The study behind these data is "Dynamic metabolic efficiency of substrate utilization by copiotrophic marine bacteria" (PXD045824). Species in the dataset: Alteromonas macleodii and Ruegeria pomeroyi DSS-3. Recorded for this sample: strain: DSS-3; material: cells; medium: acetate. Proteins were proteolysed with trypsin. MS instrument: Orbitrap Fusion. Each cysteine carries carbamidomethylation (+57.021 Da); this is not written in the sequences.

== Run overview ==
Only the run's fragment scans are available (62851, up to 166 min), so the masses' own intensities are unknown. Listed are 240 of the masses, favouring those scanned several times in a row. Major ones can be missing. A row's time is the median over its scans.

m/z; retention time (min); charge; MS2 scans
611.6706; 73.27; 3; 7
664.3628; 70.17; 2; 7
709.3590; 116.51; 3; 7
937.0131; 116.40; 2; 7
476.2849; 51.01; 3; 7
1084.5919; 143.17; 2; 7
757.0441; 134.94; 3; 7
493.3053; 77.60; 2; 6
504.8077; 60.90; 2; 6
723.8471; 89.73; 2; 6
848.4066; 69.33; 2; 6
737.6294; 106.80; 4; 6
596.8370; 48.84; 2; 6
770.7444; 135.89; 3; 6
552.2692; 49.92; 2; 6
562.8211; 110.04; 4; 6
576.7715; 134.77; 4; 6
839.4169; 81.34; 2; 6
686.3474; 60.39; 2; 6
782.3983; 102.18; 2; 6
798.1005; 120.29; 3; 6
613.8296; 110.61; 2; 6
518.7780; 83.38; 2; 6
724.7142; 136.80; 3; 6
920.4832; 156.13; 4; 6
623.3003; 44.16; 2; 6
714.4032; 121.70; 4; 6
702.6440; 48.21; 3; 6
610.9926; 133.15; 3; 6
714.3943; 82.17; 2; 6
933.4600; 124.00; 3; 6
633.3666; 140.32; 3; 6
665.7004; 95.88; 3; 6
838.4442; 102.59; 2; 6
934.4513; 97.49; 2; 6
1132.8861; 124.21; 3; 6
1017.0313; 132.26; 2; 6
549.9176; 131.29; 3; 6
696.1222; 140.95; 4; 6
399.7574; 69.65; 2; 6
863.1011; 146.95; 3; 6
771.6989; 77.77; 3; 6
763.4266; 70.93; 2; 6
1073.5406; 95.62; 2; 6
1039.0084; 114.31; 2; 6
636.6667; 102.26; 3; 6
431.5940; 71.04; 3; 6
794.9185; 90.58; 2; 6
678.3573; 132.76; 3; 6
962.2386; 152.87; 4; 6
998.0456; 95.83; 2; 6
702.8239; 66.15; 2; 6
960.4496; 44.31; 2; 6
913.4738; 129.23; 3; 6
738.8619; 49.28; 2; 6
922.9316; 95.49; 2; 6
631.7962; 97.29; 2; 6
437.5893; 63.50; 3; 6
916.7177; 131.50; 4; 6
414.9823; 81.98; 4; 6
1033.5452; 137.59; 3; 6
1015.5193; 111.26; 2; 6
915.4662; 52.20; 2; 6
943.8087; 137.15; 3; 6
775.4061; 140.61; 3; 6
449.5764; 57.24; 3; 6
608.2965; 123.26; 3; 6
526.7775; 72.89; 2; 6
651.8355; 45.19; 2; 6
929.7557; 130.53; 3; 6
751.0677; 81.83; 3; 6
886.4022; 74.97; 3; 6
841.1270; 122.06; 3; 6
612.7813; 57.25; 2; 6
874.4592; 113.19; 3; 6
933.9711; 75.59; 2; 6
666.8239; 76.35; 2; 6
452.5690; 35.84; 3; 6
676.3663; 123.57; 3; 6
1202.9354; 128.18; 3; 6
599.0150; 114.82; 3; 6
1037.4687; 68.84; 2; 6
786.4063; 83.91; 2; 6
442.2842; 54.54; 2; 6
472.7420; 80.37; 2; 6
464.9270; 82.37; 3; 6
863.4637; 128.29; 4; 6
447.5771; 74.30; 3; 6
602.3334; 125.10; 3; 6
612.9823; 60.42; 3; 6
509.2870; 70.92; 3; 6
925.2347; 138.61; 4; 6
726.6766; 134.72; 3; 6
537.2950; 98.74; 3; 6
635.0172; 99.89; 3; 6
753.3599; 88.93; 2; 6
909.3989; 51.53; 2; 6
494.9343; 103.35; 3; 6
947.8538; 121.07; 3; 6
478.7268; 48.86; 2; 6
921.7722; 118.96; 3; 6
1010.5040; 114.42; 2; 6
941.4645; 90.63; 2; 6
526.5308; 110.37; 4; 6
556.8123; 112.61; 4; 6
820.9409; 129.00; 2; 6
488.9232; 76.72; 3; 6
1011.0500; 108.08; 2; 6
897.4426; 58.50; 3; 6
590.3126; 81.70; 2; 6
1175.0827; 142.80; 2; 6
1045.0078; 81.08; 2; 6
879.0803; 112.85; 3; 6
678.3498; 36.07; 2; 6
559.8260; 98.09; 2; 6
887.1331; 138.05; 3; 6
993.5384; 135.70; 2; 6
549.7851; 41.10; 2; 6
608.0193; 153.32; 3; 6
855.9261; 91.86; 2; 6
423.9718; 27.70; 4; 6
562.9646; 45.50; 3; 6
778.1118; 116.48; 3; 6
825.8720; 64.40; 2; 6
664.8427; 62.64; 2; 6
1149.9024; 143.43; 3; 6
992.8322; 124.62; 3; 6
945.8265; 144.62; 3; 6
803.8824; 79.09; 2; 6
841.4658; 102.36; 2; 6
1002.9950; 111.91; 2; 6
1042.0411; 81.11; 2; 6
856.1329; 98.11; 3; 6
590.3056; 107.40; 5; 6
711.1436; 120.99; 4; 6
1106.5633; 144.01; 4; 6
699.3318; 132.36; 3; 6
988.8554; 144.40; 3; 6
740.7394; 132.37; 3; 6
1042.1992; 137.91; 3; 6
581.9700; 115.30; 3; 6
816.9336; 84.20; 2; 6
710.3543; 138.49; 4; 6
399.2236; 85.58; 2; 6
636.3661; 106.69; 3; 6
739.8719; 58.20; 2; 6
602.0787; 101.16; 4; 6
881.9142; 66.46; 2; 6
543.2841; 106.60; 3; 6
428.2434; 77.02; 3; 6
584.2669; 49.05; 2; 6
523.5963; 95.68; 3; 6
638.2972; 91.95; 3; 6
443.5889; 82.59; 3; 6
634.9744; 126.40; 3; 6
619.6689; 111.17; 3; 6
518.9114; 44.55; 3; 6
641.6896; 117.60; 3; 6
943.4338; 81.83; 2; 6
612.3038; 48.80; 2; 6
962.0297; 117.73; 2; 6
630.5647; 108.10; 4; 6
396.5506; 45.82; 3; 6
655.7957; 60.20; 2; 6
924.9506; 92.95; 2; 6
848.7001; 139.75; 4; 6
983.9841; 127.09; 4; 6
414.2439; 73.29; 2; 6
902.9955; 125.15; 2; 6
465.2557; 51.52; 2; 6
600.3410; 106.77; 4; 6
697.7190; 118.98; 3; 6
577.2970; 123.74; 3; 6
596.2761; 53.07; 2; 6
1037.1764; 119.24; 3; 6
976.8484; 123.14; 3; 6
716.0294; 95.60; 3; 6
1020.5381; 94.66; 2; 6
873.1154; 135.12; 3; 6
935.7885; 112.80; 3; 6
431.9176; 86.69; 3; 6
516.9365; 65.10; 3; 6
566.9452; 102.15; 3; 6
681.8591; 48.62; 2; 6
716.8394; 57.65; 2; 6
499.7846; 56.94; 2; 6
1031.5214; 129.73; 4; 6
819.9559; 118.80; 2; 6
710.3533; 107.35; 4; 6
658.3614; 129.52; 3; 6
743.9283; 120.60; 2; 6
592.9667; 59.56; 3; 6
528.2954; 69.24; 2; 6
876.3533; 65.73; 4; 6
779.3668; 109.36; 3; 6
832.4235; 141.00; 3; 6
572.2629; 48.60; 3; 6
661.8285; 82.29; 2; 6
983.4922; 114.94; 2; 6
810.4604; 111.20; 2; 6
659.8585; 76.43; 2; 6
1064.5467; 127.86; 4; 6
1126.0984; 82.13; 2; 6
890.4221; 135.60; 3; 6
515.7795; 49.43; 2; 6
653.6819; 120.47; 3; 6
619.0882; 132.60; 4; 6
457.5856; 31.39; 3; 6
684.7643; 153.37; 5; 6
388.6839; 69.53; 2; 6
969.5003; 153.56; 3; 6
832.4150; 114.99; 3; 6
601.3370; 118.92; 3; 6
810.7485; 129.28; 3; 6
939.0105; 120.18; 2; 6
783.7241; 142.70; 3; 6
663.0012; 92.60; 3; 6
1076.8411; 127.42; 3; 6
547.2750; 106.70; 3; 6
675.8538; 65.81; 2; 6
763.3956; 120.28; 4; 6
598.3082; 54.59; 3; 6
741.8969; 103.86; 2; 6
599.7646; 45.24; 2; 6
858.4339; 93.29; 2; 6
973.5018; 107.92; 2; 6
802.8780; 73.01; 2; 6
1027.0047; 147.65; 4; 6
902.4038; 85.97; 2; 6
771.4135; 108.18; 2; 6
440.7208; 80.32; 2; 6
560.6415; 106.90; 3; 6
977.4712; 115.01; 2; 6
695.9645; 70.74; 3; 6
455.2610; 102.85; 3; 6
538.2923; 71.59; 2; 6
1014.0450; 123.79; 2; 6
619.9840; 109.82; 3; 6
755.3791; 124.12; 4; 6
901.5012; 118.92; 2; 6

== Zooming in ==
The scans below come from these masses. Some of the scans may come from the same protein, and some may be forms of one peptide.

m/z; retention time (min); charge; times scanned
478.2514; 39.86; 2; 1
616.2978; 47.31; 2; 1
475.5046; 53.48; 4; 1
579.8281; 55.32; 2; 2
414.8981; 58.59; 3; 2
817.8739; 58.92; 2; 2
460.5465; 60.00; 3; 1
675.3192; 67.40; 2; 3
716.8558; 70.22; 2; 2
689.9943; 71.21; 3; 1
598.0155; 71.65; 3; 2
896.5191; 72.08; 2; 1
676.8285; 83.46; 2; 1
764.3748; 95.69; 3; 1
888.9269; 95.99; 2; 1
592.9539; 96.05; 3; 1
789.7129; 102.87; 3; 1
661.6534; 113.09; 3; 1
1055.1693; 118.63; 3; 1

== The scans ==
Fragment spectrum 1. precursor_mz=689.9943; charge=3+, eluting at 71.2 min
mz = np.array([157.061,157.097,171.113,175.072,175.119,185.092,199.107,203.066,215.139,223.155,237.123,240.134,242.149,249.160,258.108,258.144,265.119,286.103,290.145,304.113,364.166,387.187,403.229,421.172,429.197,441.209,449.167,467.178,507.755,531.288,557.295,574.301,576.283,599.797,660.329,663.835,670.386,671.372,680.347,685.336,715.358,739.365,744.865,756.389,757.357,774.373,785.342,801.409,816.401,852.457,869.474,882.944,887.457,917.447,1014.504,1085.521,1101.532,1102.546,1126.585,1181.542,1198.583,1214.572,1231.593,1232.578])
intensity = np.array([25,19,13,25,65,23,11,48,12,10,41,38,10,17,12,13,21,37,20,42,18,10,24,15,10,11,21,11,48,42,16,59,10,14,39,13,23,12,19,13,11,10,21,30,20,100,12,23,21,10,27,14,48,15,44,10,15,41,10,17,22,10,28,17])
First choice: SDTYIEKESQINEQIDR [very likely]
Source protein: UvrABC system protein B (uvrB, Q5LVZ9)
Ions assigned:
- 774.373: y6
- 175.119: y1
- 887.457: y7
- 203.066: b2
- 531.288: y4
- 304.113: b3
- 1102.546: y9
- 237.123: int TY-CO
- 660.329: y5
- 240.134: int EK-H2O
- 286.103: b3-H2O
- 1231.593: y10
- 175.072: a2
- 403.229: y3
- 801.409: y13++
- 449.167: b4-H2O
- 744.865: y12++
- 265.119: int TY
- 290.145: y2
- 680.347: y11++
- 882.944: y14++
- 258.144: int EK
- 258.108: int EQ
- 467.178: b4
- 242.149: int QI
- 387.187: int EKE
- 1085.521: y9-NH3
- 1214.572: y10-NH3
Likely co-fragmented peptide: AQKLEGEIPSPTNQPLGCK/3 at m/z 689.69, with y3 364.166, y5 574.301, b7 756.389, y7 816.401, b8 869.474, y8 917.447, y9 1014.504, y10 1101.532, y11 1198.583

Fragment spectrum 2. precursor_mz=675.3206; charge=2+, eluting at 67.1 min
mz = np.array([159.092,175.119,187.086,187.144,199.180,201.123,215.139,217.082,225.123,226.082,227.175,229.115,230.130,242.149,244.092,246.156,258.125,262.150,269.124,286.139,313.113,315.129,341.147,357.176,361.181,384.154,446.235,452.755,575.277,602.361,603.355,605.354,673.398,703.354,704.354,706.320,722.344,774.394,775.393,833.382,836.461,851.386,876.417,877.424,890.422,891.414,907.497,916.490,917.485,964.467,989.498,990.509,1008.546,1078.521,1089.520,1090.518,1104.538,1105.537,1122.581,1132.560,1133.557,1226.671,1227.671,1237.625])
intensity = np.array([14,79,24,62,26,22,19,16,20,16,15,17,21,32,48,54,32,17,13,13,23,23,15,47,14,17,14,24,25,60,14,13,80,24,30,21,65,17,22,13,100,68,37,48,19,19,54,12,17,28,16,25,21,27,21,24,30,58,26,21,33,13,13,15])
First choice: AAENLEFEEAAR [near certain]
Source protein: UvrABC system protein B (uvrB, Q5LVZ9)
Ions assigned:
- 175.119: y1
- 851.386: y7
- 722.344: y6
- 246.156: y2
- 964.467: y8
- 1078.521: y9
- 575.277: y5
- 446.235: y4
- 833.382: y7-H2O
Likely co-fragmented peptide: LDGGTAYAGGVITR/2 at m/z 675.85, with b3 286.139, y6 602.361, y7 673.398, y8 836.461, y9 907.497, y10 1008.546, y12 1122.581

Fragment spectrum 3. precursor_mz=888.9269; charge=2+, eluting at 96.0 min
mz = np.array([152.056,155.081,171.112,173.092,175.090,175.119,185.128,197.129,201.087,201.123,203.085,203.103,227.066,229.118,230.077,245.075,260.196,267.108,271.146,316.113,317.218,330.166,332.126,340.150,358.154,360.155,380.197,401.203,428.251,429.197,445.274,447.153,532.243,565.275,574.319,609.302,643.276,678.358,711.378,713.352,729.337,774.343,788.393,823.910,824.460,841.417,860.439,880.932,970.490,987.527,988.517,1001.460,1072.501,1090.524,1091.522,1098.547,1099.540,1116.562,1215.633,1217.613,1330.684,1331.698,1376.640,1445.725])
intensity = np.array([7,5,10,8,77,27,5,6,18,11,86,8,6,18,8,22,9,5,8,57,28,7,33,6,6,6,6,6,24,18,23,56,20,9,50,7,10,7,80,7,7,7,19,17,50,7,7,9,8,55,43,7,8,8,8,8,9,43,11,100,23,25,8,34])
First choice: MAEDLTEYLHEQGIK [near certain]
Source protein: UvrABC system protein B (uvrB, Q5LVZ9)
Ions assigned:
- 1217.613: y10
- 203.085: b2
- 711.378: y6
- 175.090: a2
- 316.113: int AED
- 447.153: b4
- 987.527: y8
- 574.319: y5
- 824.460: y7
- 1116.562: y9
- 1445.725: y12
- 332.126: b3
- 317.218: y3
- 1331.698: y11 isotope
- 428.251: y4-NH3
- 1330.684: y11
- 445.274: y4
- 245.075: int ED
- 429.197: int AEDL
- 229.118: int DL
- 201.087: int AE
- 201.123: int DL-CO
- 643.276: b6-H2O
- 171.112: int GI
- 260.196: y2
- 1099.540: y9-NH3
- 970.490: y8-NH3
- 1098.547: y9-H2O
- 173.092: int AE-CO
- 330.166: int DLT
- 609.302: y10++
- 227.066: int ED-H2O
- 267.108: int HE

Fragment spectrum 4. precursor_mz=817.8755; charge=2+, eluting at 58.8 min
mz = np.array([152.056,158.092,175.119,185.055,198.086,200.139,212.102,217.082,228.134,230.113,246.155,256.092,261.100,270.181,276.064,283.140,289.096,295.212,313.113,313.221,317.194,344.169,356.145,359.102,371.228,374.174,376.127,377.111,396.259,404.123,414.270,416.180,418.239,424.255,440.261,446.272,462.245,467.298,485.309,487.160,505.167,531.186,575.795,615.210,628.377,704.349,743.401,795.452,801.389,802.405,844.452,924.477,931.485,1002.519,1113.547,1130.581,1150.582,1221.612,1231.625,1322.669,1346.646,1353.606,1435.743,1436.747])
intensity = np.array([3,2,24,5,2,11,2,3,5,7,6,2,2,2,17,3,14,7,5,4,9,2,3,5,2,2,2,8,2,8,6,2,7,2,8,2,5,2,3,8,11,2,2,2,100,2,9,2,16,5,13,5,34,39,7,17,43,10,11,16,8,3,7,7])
First choice: GACDTQASTDPLTAAR [near certain]
Source protein: Asp/Glu/Hydantoin racemase family protein (SPO2450, Q5LQN8)
Ions assigned:
- 628.377: y6
- 1002.519: y10
- 931.485: y9
- 175.119: y1
- 1130.581: y11
- 276.064: int CD
- 289.096: b3
- 844.452: y8
- 505.167: b5
- 1231.625: y12
- 317.194: y3
- 743.401: y7
- 377.111: int CDT
- 404.123: b4
- 1346.646: y13
- 487.160: b5-H2O
- 418.239: y4
- 1113.547: y11-NH3
- 230.113: int TQ
- 246.155: y2
- 359.102: int CDT-H2O
- 217.082: int DT
- 615.210: b6-H2O
- 158.092: y1-NH3
- 212.102: int TQ-H2O
- 261.100: a3
- 416.180: int DTQA
- 376.127: a4
Likely co-fragmented peptide: AKLTAPEELNQPPAR/2 at m/z 817.95, with b2 200.139, b3 313.221, b4 414.270, y4 440.261, b5 485.309, y10 1150.582, y11 1221.612, y12 1322.669, y13 1435.743

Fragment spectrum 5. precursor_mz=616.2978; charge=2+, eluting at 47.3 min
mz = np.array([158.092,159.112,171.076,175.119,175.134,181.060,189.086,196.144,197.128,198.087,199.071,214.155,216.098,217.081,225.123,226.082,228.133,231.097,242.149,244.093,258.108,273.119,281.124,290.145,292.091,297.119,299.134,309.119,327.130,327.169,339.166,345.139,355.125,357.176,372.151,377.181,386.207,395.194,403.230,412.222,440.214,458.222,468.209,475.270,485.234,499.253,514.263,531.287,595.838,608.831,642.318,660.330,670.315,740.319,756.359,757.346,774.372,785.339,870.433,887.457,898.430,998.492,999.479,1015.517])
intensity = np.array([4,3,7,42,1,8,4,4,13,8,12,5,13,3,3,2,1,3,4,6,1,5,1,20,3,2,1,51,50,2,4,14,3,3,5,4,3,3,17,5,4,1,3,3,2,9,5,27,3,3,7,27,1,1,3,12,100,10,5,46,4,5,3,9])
Against scan 1, the neutral mass is about 836.38 Da lighter. Recurring here: scan 1's y1, y2, y3, y4, y5, y6 and y7.
First choice: ESQINEQIDR [near certain]
Source protein: UvrABC system protein B (uvrB, Q5LVZ9)
Ions assigned:
- 774.372: y6
- 327.130: b3-H2O
- 887.457: y7
- 175.119: y1
- 531.287: y4
- 660.330: y5
- 290.145: y2
- 403.230: y3
- 345.139: b3
- 216.098: int SQ
- 757.346: y6-NH3
- 199.071: b2-H2O
- 499.253: y8-H2O++
- 1015.517: y8
- 198.087: int SQ-H2O
- 642.318: y5-H2O
- 244.093: int NE
- 514.263: y4-NH3
- 372.151: int NEQ
- 998.492: y8-NH3
- 214.155: int QI-CO
- 870.433: y7-NH3
- 273.119: y2-NH3
- 189.086: a2
- 339.166: int INE-H2O
- 242.149: int QI
- 158.092: y1-NH3
- 440.214: b4-H2O
- 357.176: int INE
- 217.081: b2
- 386.207: y3-NH3
- 756.359: y6-H2O
- 485.234: int QINE
- 226.082: int NE-H2O
- 258.108: int EQ
- 228.133: int IN
- 458.222: b4

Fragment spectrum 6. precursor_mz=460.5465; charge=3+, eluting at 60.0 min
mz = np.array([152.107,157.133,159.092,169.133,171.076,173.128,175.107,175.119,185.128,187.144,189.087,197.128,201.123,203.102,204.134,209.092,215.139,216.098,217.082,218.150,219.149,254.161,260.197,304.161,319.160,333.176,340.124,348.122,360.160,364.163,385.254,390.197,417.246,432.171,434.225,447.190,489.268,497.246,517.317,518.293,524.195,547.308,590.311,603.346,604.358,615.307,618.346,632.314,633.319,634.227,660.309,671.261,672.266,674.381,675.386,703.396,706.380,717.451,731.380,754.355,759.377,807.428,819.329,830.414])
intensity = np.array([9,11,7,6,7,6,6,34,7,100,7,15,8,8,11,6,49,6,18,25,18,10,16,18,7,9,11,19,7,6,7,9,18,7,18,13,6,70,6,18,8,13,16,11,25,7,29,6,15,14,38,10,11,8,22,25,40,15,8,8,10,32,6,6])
First choice: YMHSDIDTLER [toss-up]; else YMHSDIDTIER [toss-up]
Source protein: UvrABC system protein B (uvrB, Q5LVZ9)
Ions assigned (top candidate):
- 175.119: y1
- 417.246: y3
- 518.293: y4
- 304.161: y2
- 633.319: y5
- 634.227: b5
- 432.171: b3
- 615.307: y5-H2O

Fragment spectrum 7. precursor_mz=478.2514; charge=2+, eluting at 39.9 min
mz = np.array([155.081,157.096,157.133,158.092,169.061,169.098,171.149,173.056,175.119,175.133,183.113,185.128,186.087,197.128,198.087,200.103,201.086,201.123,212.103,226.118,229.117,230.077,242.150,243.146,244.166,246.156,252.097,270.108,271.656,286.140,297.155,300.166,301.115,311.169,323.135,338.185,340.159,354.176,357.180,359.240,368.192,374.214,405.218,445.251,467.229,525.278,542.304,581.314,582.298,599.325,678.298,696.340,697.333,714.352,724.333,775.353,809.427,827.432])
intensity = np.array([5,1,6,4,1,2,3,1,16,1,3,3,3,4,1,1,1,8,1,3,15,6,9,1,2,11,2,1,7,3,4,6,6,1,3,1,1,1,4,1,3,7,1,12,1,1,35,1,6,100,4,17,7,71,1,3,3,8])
First choice: GALDGPAQAR [near certain]
Source protein: Alkylated DNA repair protein, putative (SPO0042, Q5LWJ7)
Ions assigned:
- 599.325: y6
- 714.352: y7
- 542.304: y5
- 696.340: y7-H2O
- 175.119: y1
- 229.117: int LD
- 445.251: y4
- 246.156: y2
- 242.150: b3
- 827.432: y8
- 201.123: int LD-CO
- 271.656: y5++
- 374.214: y3
- 697.333: y7-NH3
- 300.166: y6++
- 157.133: int AL-CO
- 155.081: int GP
- 357.180: b4
- 158.092: y1-NH3
- 297.155: int PAQ
- 226.118: int GPA
- 286.140: int LDG
- 185.128: int AL
- 809.427: y8-H2O
- 368.192: int PAQA
- 169.098: int PA
- 405.218: y8-H2O++
- 525.278: y5-NH3
- 354.176: int GPAQ
- 270.108: int DGP
- 200.103: int AQ
- 173.056: int DG

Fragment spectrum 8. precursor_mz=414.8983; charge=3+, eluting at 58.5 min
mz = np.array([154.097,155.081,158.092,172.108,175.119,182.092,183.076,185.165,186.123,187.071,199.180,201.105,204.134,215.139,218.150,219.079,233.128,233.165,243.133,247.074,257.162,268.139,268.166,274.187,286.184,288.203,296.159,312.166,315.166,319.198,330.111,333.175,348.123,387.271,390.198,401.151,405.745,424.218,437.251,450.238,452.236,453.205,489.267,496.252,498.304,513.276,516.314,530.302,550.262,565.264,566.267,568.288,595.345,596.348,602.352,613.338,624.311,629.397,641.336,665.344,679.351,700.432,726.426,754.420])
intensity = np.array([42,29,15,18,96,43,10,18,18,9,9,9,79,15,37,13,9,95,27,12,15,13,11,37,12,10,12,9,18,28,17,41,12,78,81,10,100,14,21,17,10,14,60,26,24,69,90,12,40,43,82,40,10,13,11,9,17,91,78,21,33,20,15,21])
First choice: QRLDQLVGEGK [near certain]
Source protein: UvrABC system protein B (uvrB, Q5LVZ9)
Ions assigned:
- 390.198: y4
- 204.134: y2
- 641.336: b5
- 513.276: b4
- 489.267: y5
- 333.175: y3
- 496.252: b4-NH3
- 754.420: b6
- 315.166: y3-H2O
- 186.123: y2-H2O
- 624.311: b5-NH3
- 726.426: a6
- 268.139: b2-NH3
- 602.352: y6
- 613.338: a5
- 312.166: b5-H2O++

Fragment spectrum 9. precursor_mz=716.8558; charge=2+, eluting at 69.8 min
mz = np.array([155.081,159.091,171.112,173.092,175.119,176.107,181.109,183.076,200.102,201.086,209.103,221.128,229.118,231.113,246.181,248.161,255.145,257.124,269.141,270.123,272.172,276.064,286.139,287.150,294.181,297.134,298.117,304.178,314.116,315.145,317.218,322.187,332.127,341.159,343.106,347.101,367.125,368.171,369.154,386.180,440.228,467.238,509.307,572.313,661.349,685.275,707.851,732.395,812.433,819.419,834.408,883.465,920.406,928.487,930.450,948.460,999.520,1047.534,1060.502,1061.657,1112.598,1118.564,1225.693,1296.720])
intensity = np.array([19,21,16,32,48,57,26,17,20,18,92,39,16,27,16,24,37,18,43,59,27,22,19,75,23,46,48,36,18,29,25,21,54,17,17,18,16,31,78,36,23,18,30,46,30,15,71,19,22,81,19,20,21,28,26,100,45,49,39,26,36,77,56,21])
First choice: QWAVESASEQAVK [near certain]
Source protein: UvrABC system protein B (uvrB, Q5LVZ9)
Ions assigned:
- 948.460: y9
- 819.419: y8
- 369.154: b3-NH3
- 1118.564: y11
- 287.150: a2
- 707.851: precursor-H2O++
- 1047.534: y10
- 298.117: b2-NH3
- 297.134: b2-H2O
- 386.180: b3
- 368.171: b3-H2O
- 661.349: y6
- 315.145: b2
- 930.450: y9-H2O
- 317.218: y3
- 159.091: imm(W)
- 732.395: y7
- 467.238: b4-H2O
- 246.181: y2
Likely co-fragmented peptide: HALLAQLDTPQAR/2 at m/z 717.40, with y1 175.119, b2 209.103, b3 322.187, y5 572.313, y8 928.487, y9 999.520, y10 1112.598, y11 1225.693, y12 1296.720

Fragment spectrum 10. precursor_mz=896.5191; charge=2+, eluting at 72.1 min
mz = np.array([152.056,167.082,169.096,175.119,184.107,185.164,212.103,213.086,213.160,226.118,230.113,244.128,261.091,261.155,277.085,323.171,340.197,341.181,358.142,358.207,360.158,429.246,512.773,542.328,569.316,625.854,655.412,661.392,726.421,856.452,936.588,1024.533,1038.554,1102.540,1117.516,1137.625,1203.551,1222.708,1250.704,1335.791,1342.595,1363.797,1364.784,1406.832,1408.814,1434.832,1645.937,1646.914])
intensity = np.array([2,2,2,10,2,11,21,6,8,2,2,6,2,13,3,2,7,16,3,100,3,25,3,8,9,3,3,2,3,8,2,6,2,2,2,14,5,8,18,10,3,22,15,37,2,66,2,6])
First choice: VIEETQRPAIILAPNK [near certain]
Source protein: UvrABC system protein B (uvrB, Q5LVZ9)
Ions assigned:
- 358.207: y3
- 1434.832: b13
- 1406.832: a13
- 429.246: y4
- 1363.797: b12
- 212.103: int PN
- 1250.704: b11
- 341.181: y3-NH3
- 1137.625: b10
- 261.155: y2
- 185.164: a2
- 1335.791: a12
- 569.316: b10++
- 856.452: b7
- 213.160: b2
- 1222.708: a11
- 542.328: y5
- 340.197: y3-H2O
- 1024.533: b9
- 244.128: y2-NH3
- 625.854: b11++
- 512.773: b9++
- 655.412: y6
- 1645.937: b15
- 936.588: y9
- 230.113: int TQ
- 184.107: int PN-CO
- 661.392: y12++
- 169.096: int PA

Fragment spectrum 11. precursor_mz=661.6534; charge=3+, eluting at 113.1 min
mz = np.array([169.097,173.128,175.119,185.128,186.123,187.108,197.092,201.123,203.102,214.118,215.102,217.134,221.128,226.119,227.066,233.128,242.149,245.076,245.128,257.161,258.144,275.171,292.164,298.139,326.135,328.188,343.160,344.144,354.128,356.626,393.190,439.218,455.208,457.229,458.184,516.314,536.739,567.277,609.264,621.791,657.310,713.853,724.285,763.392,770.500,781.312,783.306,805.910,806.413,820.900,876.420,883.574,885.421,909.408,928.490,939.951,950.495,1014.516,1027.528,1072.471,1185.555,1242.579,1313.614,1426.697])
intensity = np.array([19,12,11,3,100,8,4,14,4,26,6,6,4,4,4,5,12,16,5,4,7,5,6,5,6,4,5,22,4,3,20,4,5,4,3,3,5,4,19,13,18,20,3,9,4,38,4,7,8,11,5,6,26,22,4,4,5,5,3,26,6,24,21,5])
First choice: NVEDVLAGLYKGDTDMSR [near certain]
Source protein: UvrABC system protein B (uvrB, Q5LVZ9)
Ions assigned:
- 186.123: a2
- 781.312: y7
- 1072.471: y9
- 885.421: y16++
- 214.118: b2
- 1242.579: y11
- 344.144: int VED
- 909.408: y8
- 1313.614: y12
- 393.190: y3
- 713.853: y13++
- 609.264: y5
- 657.310: y12++
- 245.076: int ED
- 621.791: y11++
- 242.149: int LAG
- 175.119: y1
- 820.900: y15++
- 763.392: y14++
- 187.108: int DV-CO
- 326.135: b3-NH3
- 1185.555: y10
- 292.164: int YK
- 215.102: int DV
- 455.208: y8++
- 876.420: y16-H2O++
- 1426.697: y13
- 343.160: b3
- 536.739: y9++
- 328.188: int DVL
- 197.092: b2-NH3
- 457.229: int EDVL
- 227.066: int ED-H2O
- 458.184: b4
- 185.128: int LA
- 724.285: y6

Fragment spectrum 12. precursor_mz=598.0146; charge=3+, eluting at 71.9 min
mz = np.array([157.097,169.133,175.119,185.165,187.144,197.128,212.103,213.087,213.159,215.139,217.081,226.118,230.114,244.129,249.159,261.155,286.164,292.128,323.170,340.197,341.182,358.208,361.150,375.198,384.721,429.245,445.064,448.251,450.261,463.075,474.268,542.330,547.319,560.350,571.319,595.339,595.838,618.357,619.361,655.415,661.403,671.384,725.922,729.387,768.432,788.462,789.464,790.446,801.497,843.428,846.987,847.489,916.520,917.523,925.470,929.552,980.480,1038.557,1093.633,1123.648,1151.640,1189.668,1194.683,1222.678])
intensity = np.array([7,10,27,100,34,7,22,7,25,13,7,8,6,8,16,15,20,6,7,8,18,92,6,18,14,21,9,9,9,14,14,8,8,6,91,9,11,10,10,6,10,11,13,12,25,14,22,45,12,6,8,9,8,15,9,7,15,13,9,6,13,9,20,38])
The same neutral mass as scan 10, in a different charge state and at about the same time. Recurring here: that scan's b2, y2, y3, y4, y5, y6 and y12++.
First choice: VIEETQRPAIILAPNK [near certain]
Source protein: UvrABC system protein B (uvrB, Q5LVZ9)
Ions assigned:
- 185.165: a2
- 358.208: y3
- 790.446: y14++
- 213.159: b2
- 429.245: y4
- 341.182: y3-NH3
- 261.155: y2
- 725.922: y13++
- 661.403: y12++
- 847.489: y15++ isotope
- 244.129: y2-NH3
- 542.330: y5
- 846.987: y15++
- 340.197: y3-H2O
- 655.415: y6
Likely co-fragmented peptide: IYQGLAVSVSR/2 at m/z 596.84, with y1 175.119, y4 448.251, y5 547.319, y6 618.357, y8 788.462, y9 916.520

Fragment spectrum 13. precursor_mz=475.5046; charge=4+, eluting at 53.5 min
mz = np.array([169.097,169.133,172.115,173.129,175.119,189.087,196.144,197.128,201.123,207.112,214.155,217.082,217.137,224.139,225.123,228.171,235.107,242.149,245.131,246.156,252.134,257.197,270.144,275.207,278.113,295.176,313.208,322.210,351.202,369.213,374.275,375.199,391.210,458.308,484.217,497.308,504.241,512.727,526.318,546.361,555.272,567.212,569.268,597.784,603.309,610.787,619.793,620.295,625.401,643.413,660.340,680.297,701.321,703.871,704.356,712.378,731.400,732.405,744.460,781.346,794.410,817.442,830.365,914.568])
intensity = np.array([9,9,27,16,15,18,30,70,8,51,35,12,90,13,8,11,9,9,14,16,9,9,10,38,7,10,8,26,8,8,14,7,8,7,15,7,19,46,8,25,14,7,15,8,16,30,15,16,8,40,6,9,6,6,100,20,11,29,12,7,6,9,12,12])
First choice: QIAYNEEHGITPATVKK [near certain]
Source protein: UvrABC system protein B (uvrB, Q5LVZ9)
Ions assigned:
- 512.727: b9-H2O++
- 643.413: y6
- 275.207: y2
- 214.155: a2
- 322.210: y6++
- 546.361: y5
- 712.378: y13++
- 620.295: b11-H2O++ isotope
- 619.793: b11-H2O++
- 484.217: b8-H2O++
- 569.268: b10-H2O++
- 374.275: y3
- 224.139: b2-H2O
- 914.568: y9
- 830.365: b7-H2O
- 744.460: y7
- 295.176: b3-H2O
- 270.144: int TPA
- 252.134: int TPA-H2O
- 257.197: y2-H2O
- 242.149: b2
- 625.401: y6-H2O
- 313.208: y6-H2O++
- 526.318: y10++
- 369.213: int GITP
- 225.123: b2-NH3
- 497.308: int PATVK
- 701.321: b6-H2O
- 703.871: y13-NH3++
Likely co-fragmented peptide: MITVEEAR/2 at m/z 474.74, with y1 175.119, b2 245.131, y2 246.156, y3 375.199, y4 504.241, y5 603.309, y6 704.356, y7 817.442

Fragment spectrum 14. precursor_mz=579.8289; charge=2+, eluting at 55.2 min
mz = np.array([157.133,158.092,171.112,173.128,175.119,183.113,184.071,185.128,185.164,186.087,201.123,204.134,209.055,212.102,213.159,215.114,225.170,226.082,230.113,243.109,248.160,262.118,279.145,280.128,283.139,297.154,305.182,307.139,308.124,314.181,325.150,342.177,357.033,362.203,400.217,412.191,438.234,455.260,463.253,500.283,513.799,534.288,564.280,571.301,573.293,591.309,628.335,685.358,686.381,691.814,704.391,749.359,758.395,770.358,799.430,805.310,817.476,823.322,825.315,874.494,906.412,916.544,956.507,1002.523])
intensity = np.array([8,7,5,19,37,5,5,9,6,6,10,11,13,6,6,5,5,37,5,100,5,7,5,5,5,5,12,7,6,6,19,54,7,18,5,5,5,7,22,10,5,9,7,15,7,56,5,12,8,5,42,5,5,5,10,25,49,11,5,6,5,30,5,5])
First choice: NQVLLGATGTGK [near certain]
Source protein: UvrABC system protein B (uvrB, Q5LVZ9)
Ions assigned:
- 243.109: b2
- 591.309: y7
- 342.177: b3
- 817.476: y9
- 704.391: y8
- 226.082: b2-NH3
- 916.544: y10
- 463.253: y5
- 325.150: b3-NH3
- 362.203: y4
- 305.182: y3
- 204.134: y2
- 534.288: y6
- 686.381: y8-H2O
- 573.293: y7-H2O
- 455.260: b4
- 212.102: int GAT-H2O
- 185.164: int VL-CO
- 213.159: int VL
- 314.181: a3
- 230.113: int GAT
- 438.234: b4-NH3
- 171.112: int LG
- 215.114: a2
- 513.799: y11-H2O++

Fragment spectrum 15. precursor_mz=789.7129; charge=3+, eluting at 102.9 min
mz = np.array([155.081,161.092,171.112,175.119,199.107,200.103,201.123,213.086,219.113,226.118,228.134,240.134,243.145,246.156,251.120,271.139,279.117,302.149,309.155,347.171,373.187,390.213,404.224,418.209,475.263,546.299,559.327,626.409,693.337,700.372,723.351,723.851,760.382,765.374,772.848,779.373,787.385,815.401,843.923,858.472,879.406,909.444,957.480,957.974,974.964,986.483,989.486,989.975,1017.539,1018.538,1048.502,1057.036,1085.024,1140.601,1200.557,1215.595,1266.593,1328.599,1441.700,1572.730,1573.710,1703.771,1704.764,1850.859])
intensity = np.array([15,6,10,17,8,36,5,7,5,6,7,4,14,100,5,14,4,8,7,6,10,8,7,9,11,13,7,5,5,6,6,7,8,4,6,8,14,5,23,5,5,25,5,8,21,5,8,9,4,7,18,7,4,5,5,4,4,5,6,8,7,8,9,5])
First choice: no peptide assigned

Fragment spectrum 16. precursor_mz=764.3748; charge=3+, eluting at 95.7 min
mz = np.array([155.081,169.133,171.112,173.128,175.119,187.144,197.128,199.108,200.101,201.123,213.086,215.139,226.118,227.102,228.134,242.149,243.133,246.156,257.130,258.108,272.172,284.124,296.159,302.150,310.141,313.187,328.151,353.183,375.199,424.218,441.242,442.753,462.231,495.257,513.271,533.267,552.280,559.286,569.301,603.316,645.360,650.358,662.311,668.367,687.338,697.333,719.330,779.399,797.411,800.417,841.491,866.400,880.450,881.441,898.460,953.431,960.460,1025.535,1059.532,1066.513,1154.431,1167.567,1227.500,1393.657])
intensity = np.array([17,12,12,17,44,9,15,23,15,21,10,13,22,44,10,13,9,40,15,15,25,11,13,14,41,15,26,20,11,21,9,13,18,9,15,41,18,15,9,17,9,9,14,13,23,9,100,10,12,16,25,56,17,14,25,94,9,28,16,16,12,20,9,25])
First choice: QALGAAGVETPETLSFGEASEAR [near certain]
Source protein: Asp/Glu/Hydantoin racemase family protein (SPO2450, Q5LQN8)
Ions assigned:
- 719.330: y7
- 953.431: y9
- 866.400: y8
- 227.102: int PE
- 175.119: y1
- 533.267: y5
- 310.141: int ETP-H2O
- 246.156: y2
- 328.151: int ETP
- 1393.657: y13
- 898.460: b10
- 199.108: int TP
- 201.123: int LS
- 424.218: b5-NH3
- 353.183: b4-NH3
- 1167.567: y11
- 462.231: y4
- 552.280: b7-NH3
- 880.450: b10-H2O
- 173.128: int LS-CO
- 1066.513: y10
- 200.101: b2
- 258.108: int GEA
- 197.128: int TL-H2O
- 313.187: b3
- 662.311: y6
- 881.441: b10-NH3
- 296.159: b3-NH3
- 668.367: b8
- 215.139: int TL
- 242.149: int ALG
- 171.112: int LG
- 797.411: b9
- 375.199: y3
- 779.399: b9-H2O
- 228.134: int AGV
- 441.242: b5
- 495.257: b6-NH3
- 187.144: int TL-CO
- 697.333: y13++
- 650.358: b8-H2O
- 569.301: b7

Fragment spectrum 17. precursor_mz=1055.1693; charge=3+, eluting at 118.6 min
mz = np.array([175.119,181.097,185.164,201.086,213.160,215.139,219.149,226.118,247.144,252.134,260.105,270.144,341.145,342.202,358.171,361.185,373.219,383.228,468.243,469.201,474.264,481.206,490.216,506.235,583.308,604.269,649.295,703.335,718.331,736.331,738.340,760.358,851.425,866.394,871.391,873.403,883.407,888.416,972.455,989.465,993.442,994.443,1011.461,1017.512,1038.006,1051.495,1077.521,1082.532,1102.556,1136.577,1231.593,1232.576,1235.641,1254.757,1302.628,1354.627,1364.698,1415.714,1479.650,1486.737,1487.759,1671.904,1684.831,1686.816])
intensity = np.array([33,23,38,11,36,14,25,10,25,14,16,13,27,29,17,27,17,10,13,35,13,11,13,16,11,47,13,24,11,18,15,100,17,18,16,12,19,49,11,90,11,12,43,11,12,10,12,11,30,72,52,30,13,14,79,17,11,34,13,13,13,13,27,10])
First choice: FVMQTEFQPAGDQPTAIAELTQGVNEGER [near certain]
Source protein: UvrABC system protein B (uvrB, Q5LVZ9)
Ions assigned:
- 760.358: y7
- 989.465: y9
- 1302.628: y12
- 1231.593: y11
- 888.416: y8
- 604.269: y5
- 1011.461: b8
- 469.201: int PAGDQ
- 1415.714: y13
- 175.119: y1
- 1102.556: y10
- 1684.831: y16
- 341.145: int DQP
- 361.185: y3
- 219.149: a2
- 247.144: b2
- 703.335: y6
- 181.097: y3++
- 883.407: b7
- 736.331: b6
- 506.235: b4
- 871.391: y8-NH3
- 260.105: int MQ
- 215.139: int LT
- 252.134: int PTA-H2O
- 490.216: y4
- 1479.650: b13
- 1486.737: y14
- 270.144: int PTA
- 994.443: b8-NH3
- 201.086: int AE
- 583.308: int PTAIAE
- 993.442: b8-H2O
- 972.455: y9-NH3
- 718.331: b6-H2O
- 226.118: int QP
- 383.228: int PTAI

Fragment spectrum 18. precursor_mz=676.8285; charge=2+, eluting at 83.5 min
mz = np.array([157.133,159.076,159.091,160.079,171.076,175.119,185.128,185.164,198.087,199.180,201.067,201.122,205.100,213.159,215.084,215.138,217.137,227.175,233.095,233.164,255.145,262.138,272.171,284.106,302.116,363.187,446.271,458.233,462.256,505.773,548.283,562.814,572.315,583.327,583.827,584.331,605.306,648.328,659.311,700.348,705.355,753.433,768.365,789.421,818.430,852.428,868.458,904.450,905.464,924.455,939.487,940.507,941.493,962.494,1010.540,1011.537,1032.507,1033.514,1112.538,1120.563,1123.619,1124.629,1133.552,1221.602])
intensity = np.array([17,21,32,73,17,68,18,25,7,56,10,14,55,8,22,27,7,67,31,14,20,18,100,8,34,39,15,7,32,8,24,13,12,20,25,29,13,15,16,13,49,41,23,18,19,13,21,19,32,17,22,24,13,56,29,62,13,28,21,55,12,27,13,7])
First choice: MTSAGSLGWVTDK [near certain]
Source protein: Alkylated DNA repair protein, putative (SPO0042, Q5LWJ7)
Ions assigned:
- 962.494: y9
- 1120.563: y11
- 205.100: a2
- 705.355: y6
- 363.187: y3
- 302.116: b3-H2O
- 462.256: y4
- 159.091: imm(W)
- 905.464: y8
- 233.095: b2
- 1033.514: y10
- 215.084: b2-H2O
- 818.430: y7
- 262.138: y2
- 648.328: y5
- 1221.602: y12
Likely co-fragmented peptide: LLIAADGIHSALR/2 at m/z 675.40, with y1 175.119, b2 227.175, y4 446.271, y5 583.327, y7 753.433, y8 868.458, y11 1123.619

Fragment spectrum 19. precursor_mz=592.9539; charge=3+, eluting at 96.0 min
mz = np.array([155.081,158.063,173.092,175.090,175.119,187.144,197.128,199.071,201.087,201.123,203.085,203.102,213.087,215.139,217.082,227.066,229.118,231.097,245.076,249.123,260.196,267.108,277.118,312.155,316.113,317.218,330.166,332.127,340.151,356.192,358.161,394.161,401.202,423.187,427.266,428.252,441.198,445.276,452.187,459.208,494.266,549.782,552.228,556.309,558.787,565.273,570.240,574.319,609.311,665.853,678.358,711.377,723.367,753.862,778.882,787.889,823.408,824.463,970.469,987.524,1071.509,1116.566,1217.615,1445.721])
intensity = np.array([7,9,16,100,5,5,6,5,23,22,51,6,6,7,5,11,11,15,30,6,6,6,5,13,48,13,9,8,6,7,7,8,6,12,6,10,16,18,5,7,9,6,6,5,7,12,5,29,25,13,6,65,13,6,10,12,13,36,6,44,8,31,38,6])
Same neutral mass as scan 3, at another charge and at about the same time. Shared peaks include that scan's y5, y6, y7, y8, y9, y10, y10++ and y12.
First choice: MAEDLTEYLHEQGIK [near certain]
Source protein: UvrABC system protein B (uvrB, Q5LVZ9)
Ions assigned:
- 175.090: a2
- 711.377: y6
- 203.085: b2
- 316.113: int AED
- 987.524: y8
- 1217.615: y10
- 824.463: y7
- 1116.566: y9
- 245.076: int ED
- 574.319: y5
- 609.311: y10++
- 201.087: int AE
- 201.123: int DL-CO
- 445.276: y4
- 173.092: int AE-CO
- 231.097: int TE
- 723.367: y12++
- 312.155: int DLT-H2O
- 823.408: y14++
- 317.218: y3
- 665.853: y11++
- 787.889: y13++
- 229.118: int DL
- 227.066: int ED-H2O
- 778.882: y13-H2O++
- 428.252: y4-NH3
- 494.266: y8++
- 330.166: int DLT
- 394.161: int TEY
- 332.127: b3
- 356.192: y6++
- 459.208: int EDLT
- 558.787: y9++
- 358.161: int EDL
- 215.139: int LT
- 267.108: int HE
- 197.128: int LT-H2O
- 549.782: y9-H2O++
- 203.102: int TE-CO
- 1445.721: y12
- 427.266: y4-H2O
- 213.087: int TE-H2O
- 340.151: int EDL-H2O
- 260.196: y2
- 556.309: y5-H2O
- 452.187: int HEQG
- 217.082: int ED-CO
- 187.144: int LT-CO

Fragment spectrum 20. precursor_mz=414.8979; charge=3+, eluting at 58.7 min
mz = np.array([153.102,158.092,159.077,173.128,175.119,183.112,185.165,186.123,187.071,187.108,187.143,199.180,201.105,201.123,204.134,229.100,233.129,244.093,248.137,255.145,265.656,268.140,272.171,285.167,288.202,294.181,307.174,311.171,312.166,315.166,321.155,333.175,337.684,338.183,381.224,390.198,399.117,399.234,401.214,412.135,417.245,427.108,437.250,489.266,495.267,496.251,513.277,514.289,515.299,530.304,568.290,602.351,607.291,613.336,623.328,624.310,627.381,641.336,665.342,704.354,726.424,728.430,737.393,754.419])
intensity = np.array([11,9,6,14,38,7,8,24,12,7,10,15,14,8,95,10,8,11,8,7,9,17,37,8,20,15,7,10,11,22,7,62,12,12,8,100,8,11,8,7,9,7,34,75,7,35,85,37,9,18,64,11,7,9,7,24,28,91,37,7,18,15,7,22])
The same precursor as scan 8 and at about the same time. The peaks in common include scan 8's b4, b5, b6, y2, y3, y4, y5 and y6.
First choice: QRLDQLVGEGK [near certain]
Source protein: UvrABC system protein B (uvrB, Q5LVZ9)
Ions assigned:
- 390.198: y4
- 204.134: y2
- 641.336: b5
- 513.277: b4
- 489.266: y5
- 333.175: y3
- 496.251: b4-NH3
- 186.123: y2-H2O
- 624.310: b5-NH3
- 754.419: b6
- 315.166: y3-H2O
- 726.424: a6
- 268.140: b2-NH3
- 187.071: int GE
- 602.351: y6
- 244.093: int DQ
- 312.166: b5-H2O++
- 381.224: b3-NH3
- 248.137: b4-H2O++
- 285.167: b2
- 187.108: y2-NH3
- 495.267: b4-H2O
- 623.328: b5-H2O
- 737.393: b6-NH3
- 159.077: int GE-CO

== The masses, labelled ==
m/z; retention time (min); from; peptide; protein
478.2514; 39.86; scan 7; GALDGPAQAR; Alkylated DNA repair protein, putative (Q5LWJ7)
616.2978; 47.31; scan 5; ESQINEQIDR; uvrB
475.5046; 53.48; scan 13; QIAYNEEHGITPATVKK; uvrB
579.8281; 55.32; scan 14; NQVLLGATGTGK; uvrB
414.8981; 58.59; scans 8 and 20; QRLDQLVGEGK; uvrB
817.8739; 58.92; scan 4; GACDTQASTDPLTAAR; Asp/Glu/Hydantoin racemase family protein (Q5LQN8)
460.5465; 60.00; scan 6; YMHSDIDTLER (I or L uncertain); uvrB
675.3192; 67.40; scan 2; AAENLEFEEAAR; uvrB
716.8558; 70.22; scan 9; QWAVESASEQAVK; uvrB
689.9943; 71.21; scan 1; SDTYIEKESQINEQIDR; uvrB
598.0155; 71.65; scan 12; VIEETQRPAIILAPNK; uvrB
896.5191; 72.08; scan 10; VIEETQRPAIILAPNK; uvrB
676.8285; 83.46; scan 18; MTSAGSLGWVTDK; Alkylated DNA repair protein, putative (Q5LWJ7)
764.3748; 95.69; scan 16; QALGAAGVETPETLSFGEASEAR; Asp/Glu/Hydantoin racemase family protein (Q5LQN8)
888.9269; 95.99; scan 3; MAEDLTEYLHEQGIK; uvrB
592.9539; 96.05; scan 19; MAEDLTEYLHEQGIK; uvrB
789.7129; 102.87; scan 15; unassigned; -
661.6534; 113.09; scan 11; NVEDVLAGLYKGDTDMSR; uvrB
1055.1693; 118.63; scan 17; FVMQTEFQPAGDQPTAIAELTQGVNEGER; uvrB

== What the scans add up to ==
- Scans 1, 2, 3, 5, 6, 8, 9, 10, 11, 12, 13, 14, 17, 19 and 20: 12 peptides of UvrABC system protein B (uvrB, Q5LVZ9). These scans cover residues 32-72, 79-94, 132-148, 296-306, 485-499, 502-512, 602-636, 664-675 and 698-710 of its 732 residues.
- Scans 4 and 16: 2 peptides of Asp/Glu/Hydantoin racemase family protein (SPO2450, Q5LQN8). These scans cover residues 105-120 and 147-169 of its 250 residues.
- Scans 7 and 18: 2 peptides of Alkylated DNA repair protein, putative (SPO0042, Q5LWJ7). These scans cover residues 12-21 and 50-62 of its 198 residues.